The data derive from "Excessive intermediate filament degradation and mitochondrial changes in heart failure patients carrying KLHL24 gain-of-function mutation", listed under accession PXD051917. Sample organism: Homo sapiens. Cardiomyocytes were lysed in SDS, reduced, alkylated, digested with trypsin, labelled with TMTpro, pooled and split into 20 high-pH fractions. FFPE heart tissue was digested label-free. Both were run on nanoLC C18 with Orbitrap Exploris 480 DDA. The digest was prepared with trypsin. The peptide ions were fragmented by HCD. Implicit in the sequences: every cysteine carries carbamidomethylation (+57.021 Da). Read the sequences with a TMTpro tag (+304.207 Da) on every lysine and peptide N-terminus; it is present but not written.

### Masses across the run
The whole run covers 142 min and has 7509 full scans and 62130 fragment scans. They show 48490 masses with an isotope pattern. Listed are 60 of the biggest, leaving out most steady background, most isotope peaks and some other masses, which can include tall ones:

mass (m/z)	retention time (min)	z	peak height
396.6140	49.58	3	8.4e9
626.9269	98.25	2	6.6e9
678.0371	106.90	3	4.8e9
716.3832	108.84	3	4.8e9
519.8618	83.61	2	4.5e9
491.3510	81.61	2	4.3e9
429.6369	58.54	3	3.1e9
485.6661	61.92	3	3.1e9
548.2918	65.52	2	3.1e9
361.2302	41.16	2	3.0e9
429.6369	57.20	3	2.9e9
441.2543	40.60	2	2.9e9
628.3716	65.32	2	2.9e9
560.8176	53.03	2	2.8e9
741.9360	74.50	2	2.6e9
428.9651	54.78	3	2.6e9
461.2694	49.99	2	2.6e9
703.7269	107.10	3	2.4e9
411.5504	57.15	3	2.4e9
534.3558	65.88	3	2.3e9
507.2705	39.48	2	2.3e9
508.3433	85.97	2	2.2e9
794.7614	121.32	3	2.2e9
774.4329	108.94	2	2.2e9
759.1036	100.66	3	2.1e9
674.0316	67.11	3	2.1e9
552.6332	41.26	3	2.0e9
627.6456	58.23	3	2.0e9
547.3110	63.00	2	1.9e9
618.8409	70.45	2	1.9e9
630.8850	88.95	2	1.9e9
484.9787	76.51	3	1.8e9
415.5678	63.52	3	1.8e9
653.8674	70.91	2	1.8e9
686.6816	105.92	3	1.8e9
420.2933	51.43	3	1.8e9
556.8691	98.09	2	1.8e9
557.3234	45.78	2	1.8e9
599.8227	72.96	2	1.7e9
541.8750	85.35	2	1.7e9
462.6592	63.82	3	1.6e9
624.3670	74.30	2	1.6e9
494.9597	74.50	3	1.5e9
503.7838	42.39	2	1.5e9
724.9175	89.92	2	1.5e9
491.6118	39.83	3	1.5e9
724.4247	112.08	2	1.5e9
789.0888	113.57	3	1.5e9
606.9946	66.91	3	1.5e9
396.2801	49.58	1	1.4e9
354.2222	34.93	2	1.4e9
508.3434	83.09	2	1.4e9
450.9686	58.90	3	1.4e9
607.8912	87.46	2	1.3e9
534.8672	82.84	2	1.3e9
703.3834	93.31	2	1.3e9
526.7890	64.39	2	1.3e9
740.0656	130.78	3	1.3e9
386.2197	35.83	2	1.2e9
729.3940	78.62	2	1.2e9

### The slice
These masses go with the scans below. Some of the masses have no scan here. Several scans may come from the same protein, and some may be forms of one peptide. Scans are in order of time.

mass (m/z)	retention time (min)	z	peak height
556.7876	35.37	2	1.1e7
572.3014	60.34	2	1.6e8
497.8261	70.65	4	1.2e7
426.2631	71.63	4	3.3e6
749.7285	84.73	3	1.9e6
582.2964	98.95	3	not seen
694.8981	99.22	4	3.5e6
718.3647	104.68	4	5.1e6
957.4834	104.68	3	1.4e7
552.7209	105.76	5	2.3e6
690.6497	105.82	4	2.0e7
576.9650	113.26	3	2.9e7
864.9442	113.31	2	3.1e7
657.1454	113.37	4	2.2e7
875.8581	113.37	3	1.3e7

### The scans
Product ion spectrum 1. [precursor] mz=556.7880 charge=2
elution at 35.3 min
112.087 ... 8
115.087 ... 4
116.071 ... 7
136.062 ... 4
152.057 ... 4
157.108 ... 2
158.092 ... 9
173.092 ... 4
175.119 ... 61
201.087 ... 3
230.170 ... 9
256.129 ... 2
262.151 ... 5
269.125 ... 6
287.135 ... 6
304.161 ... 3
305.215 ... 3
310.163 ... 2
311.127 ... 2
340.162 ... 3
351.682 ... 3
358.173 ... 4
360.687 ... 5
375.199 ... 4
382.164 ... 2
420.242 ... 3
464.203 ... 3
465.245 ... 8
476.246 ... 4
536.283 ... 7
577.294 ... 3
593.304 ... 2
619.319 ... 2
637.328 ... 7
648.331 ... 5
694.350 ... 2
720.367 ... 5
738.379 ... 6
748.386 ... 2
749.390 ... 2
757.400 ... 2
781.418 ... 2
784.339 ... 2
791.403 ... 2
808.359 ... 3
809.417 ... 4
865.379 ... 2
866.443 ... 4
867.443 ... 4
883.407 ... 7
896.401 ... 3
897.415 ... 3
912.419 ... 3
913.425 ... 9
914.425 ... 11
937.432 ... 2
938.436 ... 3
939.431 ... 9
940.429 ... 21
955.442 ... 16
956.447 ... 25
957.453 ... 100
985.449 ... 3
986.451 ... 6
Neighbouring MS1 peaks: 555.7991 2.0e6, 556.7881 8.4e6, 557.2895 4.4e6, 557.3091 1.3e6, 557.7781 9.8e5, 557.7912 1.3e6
Plausible peptides:
1. CATTAER | confident, 99%
From: Titin (TTN, Q8WZ42)
Interpreted peaks:
ion	m/z
Imm-R-NH3	112.087
y1-H2O	157.108
y1-NH3	158.092
y1	175.119
y2-NH3	287.135
y2	304.161
cleaved tag	305.215
y3-NH3	358.173
y3	375.199
b1	465.245
y4	476.246
b2	536.283
y5	577.294
b3-H2O	619.319
b3	637.328
y6	648.331
b4-H2O	720.367
b4	738.379
a5	781.418
b5-H2O	791.403
b5	809.417

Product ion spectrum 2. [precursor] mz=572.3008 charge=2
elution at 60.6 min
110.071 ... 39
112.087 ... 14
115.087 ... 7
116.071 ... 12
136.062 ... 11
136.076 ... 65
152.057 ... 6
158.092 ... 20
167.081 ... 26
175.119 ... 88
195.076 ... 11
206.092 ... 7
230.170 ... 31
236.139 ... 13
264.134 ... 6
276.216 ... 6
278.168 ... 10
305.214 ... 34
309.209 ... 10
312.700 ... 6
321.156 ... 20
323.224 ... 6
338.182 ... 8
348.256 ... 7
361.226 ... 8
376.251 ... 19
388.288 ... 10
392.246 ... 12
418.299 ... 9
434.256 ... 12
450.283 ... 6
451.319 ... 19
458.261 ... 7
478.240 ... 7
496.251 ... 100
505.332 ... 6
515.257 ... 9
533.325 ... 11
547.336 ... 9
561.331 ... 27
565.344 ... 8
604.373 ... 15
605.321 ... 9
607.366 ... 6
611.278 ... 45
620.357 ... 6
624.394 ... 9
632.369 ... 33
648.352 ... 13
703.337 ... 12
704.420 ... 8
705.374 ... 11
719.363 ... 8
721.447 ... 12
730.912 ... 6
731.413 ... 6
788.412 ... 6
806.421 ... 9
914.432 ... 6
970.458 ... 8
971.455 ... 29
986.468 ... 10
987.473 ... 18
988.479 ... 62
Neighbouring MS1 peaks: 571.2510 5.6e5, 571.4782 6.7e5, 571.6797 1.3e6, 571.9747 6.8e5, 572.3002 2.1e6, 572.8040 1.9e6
Plausible peptides:
1. LDDGTYR | confident, 99%
From: Titin (TTN, Q8WZ42)
Interpreted peaks:
ion	m/z
Imm-R-NH3	112.087
Imm-Y	136.076
y1-NH3	158.092
y1	175.119
cleaved tag	305.214
y2-NH3	321.156
y2	338.182
b1	418.299
y4-H2O	478.240
y4	496.251
a2	505.332
b2	533.325
y5	611.278
a3	620.357
b3	648.352
b4	705.374
b5-H2O	788.412
b5	806.421

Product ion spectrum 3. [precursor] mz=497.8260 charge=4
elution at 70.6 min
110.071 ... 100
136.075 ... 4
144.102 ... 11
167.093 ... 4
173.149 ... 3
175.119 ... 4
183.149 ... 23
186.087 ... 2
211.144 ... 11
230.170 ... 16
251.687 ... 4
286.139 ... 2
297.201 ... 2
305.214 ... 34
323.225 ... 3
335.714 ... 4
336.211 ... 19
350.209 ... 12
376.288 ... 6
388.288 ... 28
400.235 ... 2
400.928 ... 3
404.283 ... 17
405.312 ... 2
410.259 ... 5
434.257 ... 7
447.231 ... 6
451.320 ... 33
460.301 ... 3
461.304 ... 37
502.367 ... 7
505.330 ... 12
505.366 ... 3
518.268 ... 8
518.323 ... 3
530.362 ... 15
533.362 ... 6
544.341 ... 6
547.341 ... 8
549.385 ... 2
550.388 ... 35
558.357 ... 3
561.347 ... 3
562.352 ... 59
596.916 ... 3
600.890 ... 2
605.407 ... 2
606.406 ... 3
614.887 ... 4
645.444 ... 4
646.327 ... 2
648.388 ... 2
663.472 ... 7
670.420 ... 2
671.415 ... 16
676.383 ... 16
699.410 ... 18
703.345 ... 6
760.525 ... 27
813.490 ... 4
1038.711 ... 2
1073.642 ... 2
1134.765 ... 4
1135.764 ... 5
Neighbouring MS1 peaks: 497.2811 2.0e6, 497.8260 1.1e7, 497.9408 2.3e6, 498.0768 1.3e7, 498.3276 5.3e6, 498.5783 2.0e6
Plausible peptides:
1. VTGHPKPIVK | confident, 99%
From: Titin (TTN, Q8WZ42)
Interpreted peaks:
ion	m/z
Imm-H	110.071
internal PI-CO	183.149
internal PI	211.144
cleaved tag	305.214
b4^2	350.209
a1	376.288
b1	404.283
b6^3	410.259
y1	451.320
internal PK-CO	502.367
b2	505.330
internal PK	530.362
y2-NH3	533.362
b3-H2O	544.341
y2	550.388
b3	562.352
y5^2	596.916
b6^2	614.887
y6^2	645.444
y3	663.472
a4	671.415
b4	699.410
y4	760.525

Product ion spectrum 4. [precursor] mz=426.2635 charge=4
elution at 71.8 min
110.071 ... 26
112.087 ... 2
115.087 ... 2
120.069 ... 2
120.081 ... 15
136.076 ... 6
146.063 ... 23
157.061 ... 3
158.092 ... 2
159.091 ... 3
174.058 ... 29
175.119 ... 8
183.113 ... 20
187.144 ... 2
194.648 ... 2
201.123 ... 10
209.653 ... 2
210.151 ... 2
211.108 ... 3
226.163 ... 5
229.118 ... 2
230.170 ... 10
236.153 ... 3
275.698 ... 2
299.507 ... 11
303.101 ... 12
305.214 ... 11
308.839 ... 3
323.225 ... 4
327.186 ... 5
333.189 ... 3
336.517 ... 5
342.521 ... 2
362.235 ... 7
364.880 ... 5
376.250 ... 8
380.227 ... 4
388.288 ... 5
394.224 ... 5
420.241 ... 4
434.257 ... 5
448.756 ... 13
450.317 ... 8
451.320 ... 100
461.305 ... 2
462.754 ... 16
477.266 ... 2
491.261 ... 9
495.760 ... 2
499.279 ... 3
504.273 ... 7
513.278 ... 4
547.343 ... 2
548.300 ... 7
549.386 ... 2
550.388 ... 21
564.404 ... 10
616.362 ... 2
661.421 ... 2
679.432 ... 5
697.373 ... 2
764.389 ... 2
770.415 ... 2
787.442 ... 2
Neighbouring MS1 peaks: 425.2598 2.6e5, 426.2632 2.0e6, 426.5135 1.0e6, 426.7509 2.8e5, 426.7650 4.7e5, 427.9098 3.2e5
Plausible peptides:
1. RYYHTLIK | tentative, 55%
2. another sequence or form | tentative, 45%
From: Titin (TTN, Q8WZ42), if the peptide is right
Interpreted peaks:
ion	m/z
Imm-H	110.071
Imm-R-NH3	112.087
Imm-Y	136.076
y1^2	226.163
cleaved tag	305.214
b4^3	308.839
b5^3	342.521
b3^2	394.224
y1	451.320
b4^2	462.754
b5-H2O^2	504.273
b5^2	513.278
y2	564.404
b3-NH3	770.415
b3	787.442

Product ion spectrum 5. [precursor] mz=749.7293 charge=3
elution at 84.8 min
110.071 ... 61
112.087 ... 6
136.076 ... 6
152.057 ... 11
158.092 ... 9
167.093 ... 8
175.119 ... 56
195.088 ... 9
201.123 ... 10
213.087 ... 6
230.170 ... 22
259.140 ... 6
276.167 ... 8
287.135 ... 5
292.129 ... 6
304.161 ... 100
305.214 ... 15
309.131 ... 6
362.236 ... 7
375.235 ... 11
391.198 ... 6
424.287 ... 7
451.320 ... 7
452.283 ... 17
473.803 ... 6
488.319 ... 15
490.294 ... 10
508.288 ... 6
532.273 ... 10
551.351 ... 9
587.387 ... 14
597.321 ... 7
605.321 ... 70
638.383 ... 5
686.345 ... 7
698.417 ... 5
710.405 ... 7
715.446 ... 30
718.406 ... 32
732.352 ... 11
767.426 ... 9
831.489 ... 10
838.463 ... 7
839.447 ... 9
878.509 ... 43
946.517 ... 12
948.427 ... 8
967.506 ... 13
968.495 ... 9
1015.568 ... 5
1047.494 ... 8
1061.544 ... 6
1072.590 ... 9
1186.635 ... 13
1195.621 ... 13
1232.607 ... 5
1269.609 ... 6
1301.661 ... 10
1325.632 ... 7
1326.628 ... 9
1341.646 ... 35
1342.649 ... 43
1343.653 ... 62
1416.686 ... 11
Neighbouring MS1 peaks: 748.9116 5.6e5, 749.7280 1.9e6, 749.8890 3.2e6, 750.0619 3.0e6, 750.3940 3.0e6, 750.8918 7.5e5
Plausible peptides:
1. GQDLIDN[Deamidated]NGHYQVIVTR | confident, 98%
From: Titin (TTN, Q8WZ42)
Interpreted peaks:
ion	m/z
Imm-H	110.071
Imm-R-NH3	112.087
Imm-Y	136.076
y1-NH3	158.092
internal GH-CO	167.093
y1	175.119
internal GH	195.088
internal VT	201.123
y2-NH3	259.140
y2	276.167
internal YQ	292.129
cleaved tag	305.214
internal NGH	309.131
b1	362.236
y3	375.235
internal YQV	391.198
y4	488.319
b2	490.294
y8^2	508.288
y5	587.387
b3	605.321
y6-NH3	698.417
y6	715.446
b4	718.406
b5	831.489
y7	878.509
b6	946.517
y8	1015.568
b7	1061.544
y9	1072.590
y10	1186.635
b9	1232.607
y11	1301.661
y12	1416.686

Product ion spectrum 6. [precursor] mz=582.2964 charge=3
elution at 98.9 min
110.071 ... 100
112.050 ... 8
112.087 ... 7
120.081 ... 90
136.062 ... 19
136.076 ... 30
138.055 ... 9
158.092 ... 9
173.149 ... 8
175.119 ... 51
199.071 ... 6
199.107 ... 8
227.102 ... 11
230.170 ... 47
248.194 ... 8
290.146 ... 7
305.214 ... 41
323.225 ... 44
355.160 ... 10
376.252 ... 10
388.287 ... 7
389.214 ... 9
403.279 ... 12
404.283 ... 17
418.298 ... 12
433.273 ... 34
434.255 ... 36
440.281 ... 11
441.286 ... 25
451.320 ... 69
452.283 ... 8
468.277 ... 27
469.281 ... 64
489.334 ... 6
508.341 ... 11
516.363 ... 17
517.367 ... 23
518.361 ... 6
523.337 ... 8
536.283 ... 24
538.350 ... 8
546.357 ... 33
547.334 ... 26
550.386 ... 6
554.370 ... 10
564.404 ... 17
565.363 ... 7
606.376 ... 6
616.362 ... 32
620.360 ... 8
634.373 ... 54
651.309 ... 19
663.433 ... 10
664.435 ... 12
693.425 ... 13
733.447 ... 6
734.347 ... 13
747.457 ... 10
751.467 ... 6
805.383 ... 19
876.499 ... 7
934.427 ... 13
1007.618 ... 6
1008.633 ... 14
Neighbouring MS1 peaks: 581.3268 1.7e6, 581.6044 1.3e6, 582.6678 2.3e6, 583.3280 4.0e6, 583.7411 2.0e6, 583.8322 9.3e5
Plausible peptides:
1. EISIEAM[Oxidation]DFVDR | confident, 99%
From: Titin (TTN, Q8WZ42)
Interpreted peaks:
ion	m/z
Imm-R-NH3	112.087
Imm-F	120.081
y1-NH3	158.092
y1	175.119
y2	290.146
cleaved tag	305.214
y3	389.214
b1	434.255
y4	536.283
a3	606.376
b3-H2O	616.362
b3	634.373
y5	651.309
y6-CH4SO	734.347
b4	747.457
y7-CH4SO	805.383
b5	876.499
y8-CH4SO	934.427

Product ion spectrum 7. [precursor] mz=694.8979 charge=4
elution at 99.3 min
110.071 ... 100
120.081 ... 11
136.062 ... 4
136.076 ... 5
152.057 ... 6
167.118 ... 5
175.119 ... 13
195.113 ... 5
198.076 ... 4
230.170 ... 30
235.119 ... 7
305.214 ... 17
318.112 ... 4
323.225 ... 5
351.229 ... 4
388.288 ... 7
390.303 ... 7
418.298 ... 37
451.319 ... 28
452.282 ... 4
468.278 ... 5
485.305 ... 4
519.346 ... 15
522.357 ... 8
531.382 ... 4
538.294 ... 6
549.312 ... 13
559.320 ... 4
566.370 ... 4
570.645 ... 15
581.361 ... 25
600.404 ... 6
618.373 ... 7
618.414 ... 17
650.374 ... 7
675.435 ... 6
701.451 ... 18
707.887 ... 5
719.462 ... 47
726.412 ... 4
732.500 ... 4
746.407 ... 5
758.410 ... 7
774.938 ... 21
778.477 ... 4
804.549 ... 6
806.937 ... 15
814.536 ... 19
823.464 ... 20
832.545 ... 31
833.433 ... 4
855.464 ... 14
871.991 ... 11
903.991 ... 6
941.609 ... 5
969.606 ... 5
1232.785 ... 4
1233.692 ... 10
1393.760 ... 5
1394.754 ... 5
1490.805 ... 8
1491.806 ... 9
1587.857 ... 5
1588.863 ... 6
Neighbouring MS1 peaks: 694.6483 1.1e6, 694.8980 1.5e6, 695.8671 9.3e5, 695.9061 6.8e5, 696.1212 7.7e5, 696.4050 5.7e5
Plausible peptides:
1. LTVTLHPPPTDSTLRPM[Oxidation]FK selected as M+1 | leaning, 80%
2. LTVTLHPPPTDSTLRP[Oxidation]MFK selected as M+1 | doubtful, 20%
Positional isomers that this scan does not fully resolve.
From: Titin (TTN, Q8WZ42)
Interpreted peaks under the best match:
ion	m/z
Imm-H	110.071
Imm-F	120.081
internal PP-CO	167.118
internal PP	195.113
internal HP	235.119
cleaved tag	305.214
a1	390.303
b1	418.298
y1	451.319
b6^2	485.305
b2	519.346
y11^3	538.294
y12^3	570.645
y2-NH3	581.361
b3-H2O	600.404
y8-CH4SO^2	618.373
b3	618.414
y8^2	650.374
b4-H2O	701.451
y9^2	707.887
b4	719.462
y10-CH4SO^2	726.412
y10^2	758.410
y11-CH4SO^2	774.938
y4-CH4SO	778.477
a5	804.549
y11^2	806.937
b5-H2O	814.536
y12-CH4SO^2	823.464
b5	832.545
y12^2	855.464
y13-CH4SO^2	871.991
y13^2	903.991
a6	941.609
b6	969.606

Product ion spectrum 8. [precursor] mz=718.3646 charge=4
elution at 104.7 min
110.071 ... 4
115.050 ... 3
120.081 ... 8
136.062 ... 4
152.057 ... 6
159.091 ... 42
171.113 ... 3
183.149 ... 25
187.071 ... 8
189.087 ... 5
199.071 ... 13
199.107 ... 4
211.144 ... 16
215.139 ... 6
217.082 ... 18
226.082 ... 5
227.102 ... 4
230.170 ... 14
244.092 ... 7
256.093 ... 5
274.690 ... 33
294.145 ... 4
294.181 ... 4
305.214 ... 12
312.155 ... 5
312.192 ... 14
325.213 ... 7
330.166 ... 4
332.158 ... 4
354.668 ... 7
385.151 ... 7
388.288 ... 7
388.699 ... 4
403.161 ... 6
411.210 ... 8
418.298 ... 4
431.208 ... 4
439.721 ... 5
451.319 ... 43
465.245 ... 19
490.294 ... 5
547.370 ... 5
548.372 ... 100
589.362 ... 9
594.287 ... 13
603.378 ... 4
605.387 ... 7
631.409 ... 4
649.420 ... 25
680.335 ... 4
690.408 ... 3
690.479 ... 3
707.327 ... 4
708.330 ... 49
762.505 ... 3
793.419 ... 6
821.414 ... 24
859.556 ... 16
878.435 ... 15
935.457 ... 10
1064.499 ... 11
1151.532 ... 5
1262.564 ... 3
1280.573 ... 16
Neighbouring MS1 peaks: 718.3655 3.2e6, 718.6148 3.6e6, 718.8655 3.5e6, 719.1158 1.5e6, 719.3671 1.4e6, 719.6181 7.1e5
Plausible peptides:
1. CENLGGESEWSEISEPITPK | confident, 99%
From: Titin (TTN, Q8WZ42)
Interpreted peaks:
ion	m/z
internal GG	115.050
Imm-W	159.091
internal LG	171.113
internal PI-CO	183.149
internal GE	187.071
internal ES-CO	189.087
internal ES-H2O	199.071
internal TP	199.107
internal PI	211.144
internal IT	215.139
internal ES	217.082
internal EN-H2O	226.082
internal EP	227.102
internal EN	244.092
y2^2	274.690
internal PIT-H2O	294.181
cleaved tag	305.214
internal SEI-H2O	312.155
internal PIT	312.192
y3^2	325.213
internal SEI	330.166
internal SEW-H2O	385.151
internal SEW	403.161
y1	451.319
b1	465.245
y2	548.372
b2	594.287
y3-H2O	631.409
y3	649.420
a3	680.335
b3	708.330
y4	762.505
a4	793.419
b4	821.414
y5	859.556
b5	878.435
b6	935.457
b7	1064.499
b8	1151.532
b9-H2O	1262.564
b9	1280.573

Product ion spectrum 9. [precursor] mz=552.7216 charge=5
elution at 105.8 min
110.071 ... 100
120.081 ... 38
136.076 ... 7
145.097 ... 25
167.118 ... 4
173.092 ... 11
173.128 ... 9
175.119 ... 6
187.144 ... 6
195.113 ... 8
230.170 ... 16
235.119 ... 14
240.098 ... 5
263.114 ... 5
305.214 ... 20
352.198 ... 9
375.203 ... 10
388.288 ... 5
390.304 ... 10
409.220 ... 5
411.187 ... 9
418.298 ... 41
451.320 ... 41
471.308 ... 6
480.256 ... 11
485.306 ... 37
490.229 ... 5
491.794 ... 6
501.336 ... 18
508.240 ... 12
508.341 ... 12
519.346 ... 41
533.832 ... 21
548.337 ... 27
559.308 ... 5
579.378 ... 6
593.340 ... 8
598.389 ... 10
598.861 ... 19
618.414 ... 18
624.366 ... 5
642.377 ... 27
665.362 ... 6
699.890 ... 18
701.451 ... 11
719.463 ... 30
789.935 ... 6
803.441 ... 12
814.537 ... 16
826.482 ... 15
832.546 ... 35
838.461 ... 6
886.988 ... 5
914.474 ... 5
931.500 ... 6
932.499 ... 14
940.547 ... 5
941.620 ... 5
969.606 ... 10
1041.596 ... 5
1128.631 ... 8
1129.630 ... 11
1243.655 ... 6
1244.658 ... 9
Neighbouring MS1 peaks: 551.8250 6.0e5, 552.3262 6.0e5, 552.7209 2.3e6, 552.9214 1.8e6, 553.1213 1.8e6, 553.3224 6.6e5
Plausible peptides:
1. LTVTLHPPPTDSTLRPMFK | confident, 99%
From: Titin (TTN, Q8WZ42)
Interpreted peaks:
ion	m/z
Imm-H	110.071
Imm-F	120.081
internal PP-CO	167.118
internal PP	195.113
internal HP	235.119
cleaved tag	305.214
internal TLH	352.198
a1	390.304
internal PPTD	411.187
b1	418.298
y1	451.320
b6^2	485.306
y5^2	491.794
b2-H2O	501.336
internal PPPTD	508.240
b2	519.346
b7^2	533.832
y6^2	548.337
y2	598.389
y7^2	598.861
b3	618.414
y8^2	642.377
y9^2	699.890
b4-H2O	701.451
b4	719.463
y11-H2O^2	789.935
b5-H2O	814.537
y4	826.482
b5	832.546
y12-H2O^2	838.461
y13-H2O^2	886.988
b6	969.606

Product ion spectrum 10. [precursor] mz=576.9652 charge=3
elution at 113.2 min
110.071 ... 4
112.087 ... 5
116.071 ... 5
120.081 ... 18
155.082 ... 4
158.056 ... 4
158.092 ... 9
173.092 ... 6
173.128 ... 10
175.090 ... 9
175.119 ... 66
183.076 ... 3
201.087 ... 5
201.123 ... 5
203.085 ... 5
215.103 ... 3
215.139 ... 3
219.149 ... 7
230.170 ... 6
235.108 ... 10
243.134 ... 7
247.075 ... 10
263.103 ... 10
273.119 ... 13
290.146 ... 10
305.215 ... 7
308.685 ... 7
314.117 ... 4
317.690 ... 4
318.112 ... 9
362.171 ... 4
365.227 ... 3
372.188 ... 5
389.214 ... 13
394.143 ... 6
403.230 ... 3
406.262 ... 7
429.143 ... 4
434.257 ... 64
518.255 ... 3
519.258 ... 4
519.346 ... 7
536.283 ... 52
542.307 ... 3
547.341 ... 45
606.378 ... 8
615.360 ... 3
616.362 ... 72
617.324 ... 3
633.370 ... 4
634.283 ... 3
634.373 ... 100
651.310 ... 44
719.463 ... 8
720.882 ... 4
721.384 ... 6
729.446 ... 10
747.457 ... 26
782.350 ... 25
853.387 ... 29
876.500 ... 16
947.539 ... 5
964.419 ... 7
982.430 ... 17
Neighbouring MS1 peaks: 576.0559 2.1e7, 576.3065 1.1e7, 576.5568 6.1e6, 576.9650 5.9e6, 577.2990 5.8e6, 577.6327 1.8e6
Relative to scan 6, the neutral mass is about 15.99 Da lighter. The peaks in common include scan 6's b3, b4, b5, y1, y2, y3, y4 and y5.
Plausible peptides:
1. EISIEAMDFVDR | confident, 99%
From: Titin (TTN, Q8WZ42)
Interpreted peaks:
ion	m/z
Imm-R-NH3	112.087
Imm-F	120.081
y1-NH3	158.092
internal EA-CO	173.092
internal IS-CO	173.128
internal AM-CO	175.090
y1	175.119
internal EA-H2O	183.076
internal EA	201.087
internal IS	201.123
internal AM	203.085
internal VD	215.103
internal IE-CO	215.139
internal DF-CO	235.108
internal IE	243.134
internal MD	247.075
internal DF	263.103
y2-NH3	273.119
y2	290.146
cleaved tag	305.215
internal AMD	318.112
internal DFV	362.171
y3-NH3	372.188
y3	389.214
internal MDF	394.143
a1	406.262
b1	434.257
y4-NH3	519.258
a2	519.346
y4	536.283
b2	547.341
a3	606.378
b3-H2O	616.362
y5-NH3	634.283
b3	634.373
y5	651.310
a4	719.463
b4-H2O	729.446
b4	747.457
y6	782.350
y7	853.387
b5	876.500
b6	947.539
y8-H2O	964.419
y8	982.430

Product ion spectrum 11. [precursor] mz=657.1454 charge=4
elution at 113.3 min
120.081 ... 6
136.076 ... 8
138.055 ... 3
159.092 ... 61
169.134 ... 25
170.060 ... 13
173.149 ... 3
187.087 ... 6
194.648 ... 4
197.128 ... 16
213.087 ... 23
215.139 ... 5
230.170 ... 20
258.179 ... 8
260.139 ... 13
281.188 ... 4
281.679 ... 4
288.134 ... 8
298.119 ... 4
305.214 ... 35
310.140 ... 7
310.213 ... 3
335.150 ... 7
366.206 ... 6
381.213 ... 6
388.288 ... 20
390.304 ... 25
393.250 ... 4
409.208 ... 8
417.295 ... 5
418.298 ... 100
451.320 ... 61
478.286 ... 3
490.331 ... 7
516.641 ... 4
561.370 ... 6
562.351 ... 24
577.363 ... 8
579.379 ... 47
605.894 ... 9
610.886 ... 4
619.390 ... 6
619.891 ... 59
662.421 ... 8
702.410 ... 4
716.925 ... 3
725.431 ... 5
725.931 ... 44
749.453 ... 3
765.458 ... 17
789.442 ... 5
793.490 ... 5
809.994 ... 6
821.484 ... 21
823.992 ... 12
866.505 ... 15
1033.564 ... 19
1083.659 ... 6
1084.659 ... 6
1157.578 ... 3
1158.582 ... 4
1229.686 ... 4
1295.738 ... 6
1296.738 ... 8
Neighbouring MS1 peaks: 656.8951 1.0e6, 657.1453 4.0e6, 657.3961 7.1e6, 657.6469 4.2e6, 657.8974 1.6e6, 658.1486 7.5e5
Plausible peptides:
1. IPFSGKPDPVITWQK | confident, 99%
From: Titin (TTN, Q8WZ42)
Interpreted peaks:
ion	m/z
Imm-F	120.081
Imm-W	159.092
internal PV-CO	169.134
internal PV	197.128
internal PD	213.087
internal IT	215.139
internal TW-CO	260.139
y2-NH3^2	281.679
internal TW	288.134
cleaved tag	305.214
internal PDP	310.140
internal PVI	310.213
a1	390.304
internal PDPV	409.208
b1	418.298
y1	451.320
internal GK	490.331
y2-H2O	561.370
y2-NH3	562.351
internal SGK	577.363
y2	579.379
b6-H2O^2	610.886
b6^2	619.891
b3	662.421
internal GKPD	702.410
b8-H2O^2	716.925
b8^2	725.931
b4	749.453
y3	765.458
internal PFSGK	821.484
b10^2	823.992
y4	866.505

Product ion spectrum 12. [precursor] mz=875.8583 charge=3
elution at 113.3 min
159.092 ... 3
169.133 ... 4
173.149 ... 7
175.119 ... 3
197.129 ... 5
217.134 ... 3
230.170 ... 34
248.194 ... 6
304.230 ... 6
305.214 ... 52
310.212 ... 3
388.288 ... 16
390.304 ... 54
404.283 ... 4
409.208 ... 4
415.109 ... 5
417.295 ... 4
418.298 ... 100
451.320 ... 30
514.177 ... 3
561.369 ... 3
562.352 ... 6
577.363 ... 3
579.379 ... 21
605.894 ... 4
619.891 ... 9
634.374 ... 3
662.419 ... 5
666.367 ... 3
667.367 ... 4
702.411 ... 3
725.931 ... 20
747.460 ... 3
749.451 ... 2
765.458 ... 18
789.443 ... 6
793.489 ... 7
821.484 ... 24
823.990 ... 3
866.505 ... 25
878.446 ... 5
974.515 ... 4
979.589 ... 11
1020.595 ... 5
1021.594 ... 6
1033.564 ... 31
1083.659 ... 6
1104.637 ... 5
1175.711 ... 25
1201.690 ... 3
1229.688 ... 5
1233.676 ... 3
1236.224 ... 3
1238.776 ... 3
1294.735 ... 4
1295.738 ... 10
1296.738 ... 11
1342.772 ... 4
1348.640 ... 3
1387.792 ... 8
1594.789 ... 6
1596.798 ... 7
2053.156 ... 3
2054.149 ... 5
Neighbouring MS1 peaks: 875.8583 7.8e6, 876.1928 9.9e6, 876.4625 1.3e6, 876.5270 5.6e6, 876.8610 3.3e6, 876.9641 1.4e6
Same neutral mass as scan 11, in a different charge state and at about the same time. The peaks in common include scan 11's b4, b6^2, b8^2, b10^2, y1, y2, y3 and y4.
Plausible peptides:
1. IPFSGKPDPVITWQK | confident, 99%
From: Titin (TTN, Q8WZ42)
Interpreted peaks:
ion	m/z
Imm-W	159.092
internal PV-CO	169.133
internal PV	197.129
cleaved tag	305.214
internal PVI	310.212
a1	390.304
internal PDPV	409.208
b1	418.298
y1	451.320
y2-H2O	561.369
y2-NH3	562.352
internal SGK	577.363
y2	579.379
b6^2	619.891
b3	662.419
internal GKPD	702.411
b8^2	725.931
b4	749.451
y3	765.458
internal PFSGK	821.484
b10^2	823.990
y4	866.505
y5	979.589
y14^2	1104.637
y7	1175.711
b6	1238.776
y9	1387.792

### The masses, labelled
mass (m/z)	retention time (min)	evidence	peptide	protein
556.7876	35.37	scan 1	CATTAER	TTN
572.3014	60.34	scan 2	LDDGTYR	TTN
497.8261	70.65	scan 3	VTGHPKPIVK	TTN
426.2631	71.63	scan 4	RYYHTLIK (uncertain)	TTN, if the peptide is right
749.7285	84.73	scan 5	GQDLIDN[Deamidated]NGHYQVIVTR	TTN
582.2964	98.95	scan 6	EISIEAM[Oxidation]DFVDR	TTN
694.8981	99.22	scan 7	LTVTLHPPPTDSTLRPM[Oxidation]FK selected as M+1 (site uncertain)	TTN
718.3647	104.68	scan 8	CENLGGESEWSEISEPITPK	TTN
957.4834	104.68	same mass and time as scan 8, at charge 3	CENLGGESEWSEISEPITPK	TTN
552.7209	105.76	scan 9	LTVTLHPPPTDSTLRPMFK	TTN
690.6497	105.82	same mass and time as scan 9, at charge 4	LTVTLHPPPTDSTLRPMFK	TTN
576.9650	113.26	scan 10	EISIEAMDFVDR	TTN
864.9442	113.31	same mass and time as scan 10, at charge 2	EISIEAMDFVDR	TTN
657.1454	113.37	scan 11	IPFSGKPDPVITWQK	TTN
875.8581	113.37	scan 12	IPFSGKPDPVITWQK	TTN

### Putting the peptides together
- Scans 1, 2, 3, 5, 6, 7, 8, 9, 10, 11 and 12: 8 peptides of Titin (TTN, Q8WZ42). These scans cover residues 31828-31847, 31878-31887, 31976-32007, 32088-32094, 32400-32411, 32561-32567 and 32707-32725 of its 34350 residues. Scan 4 may belong here too.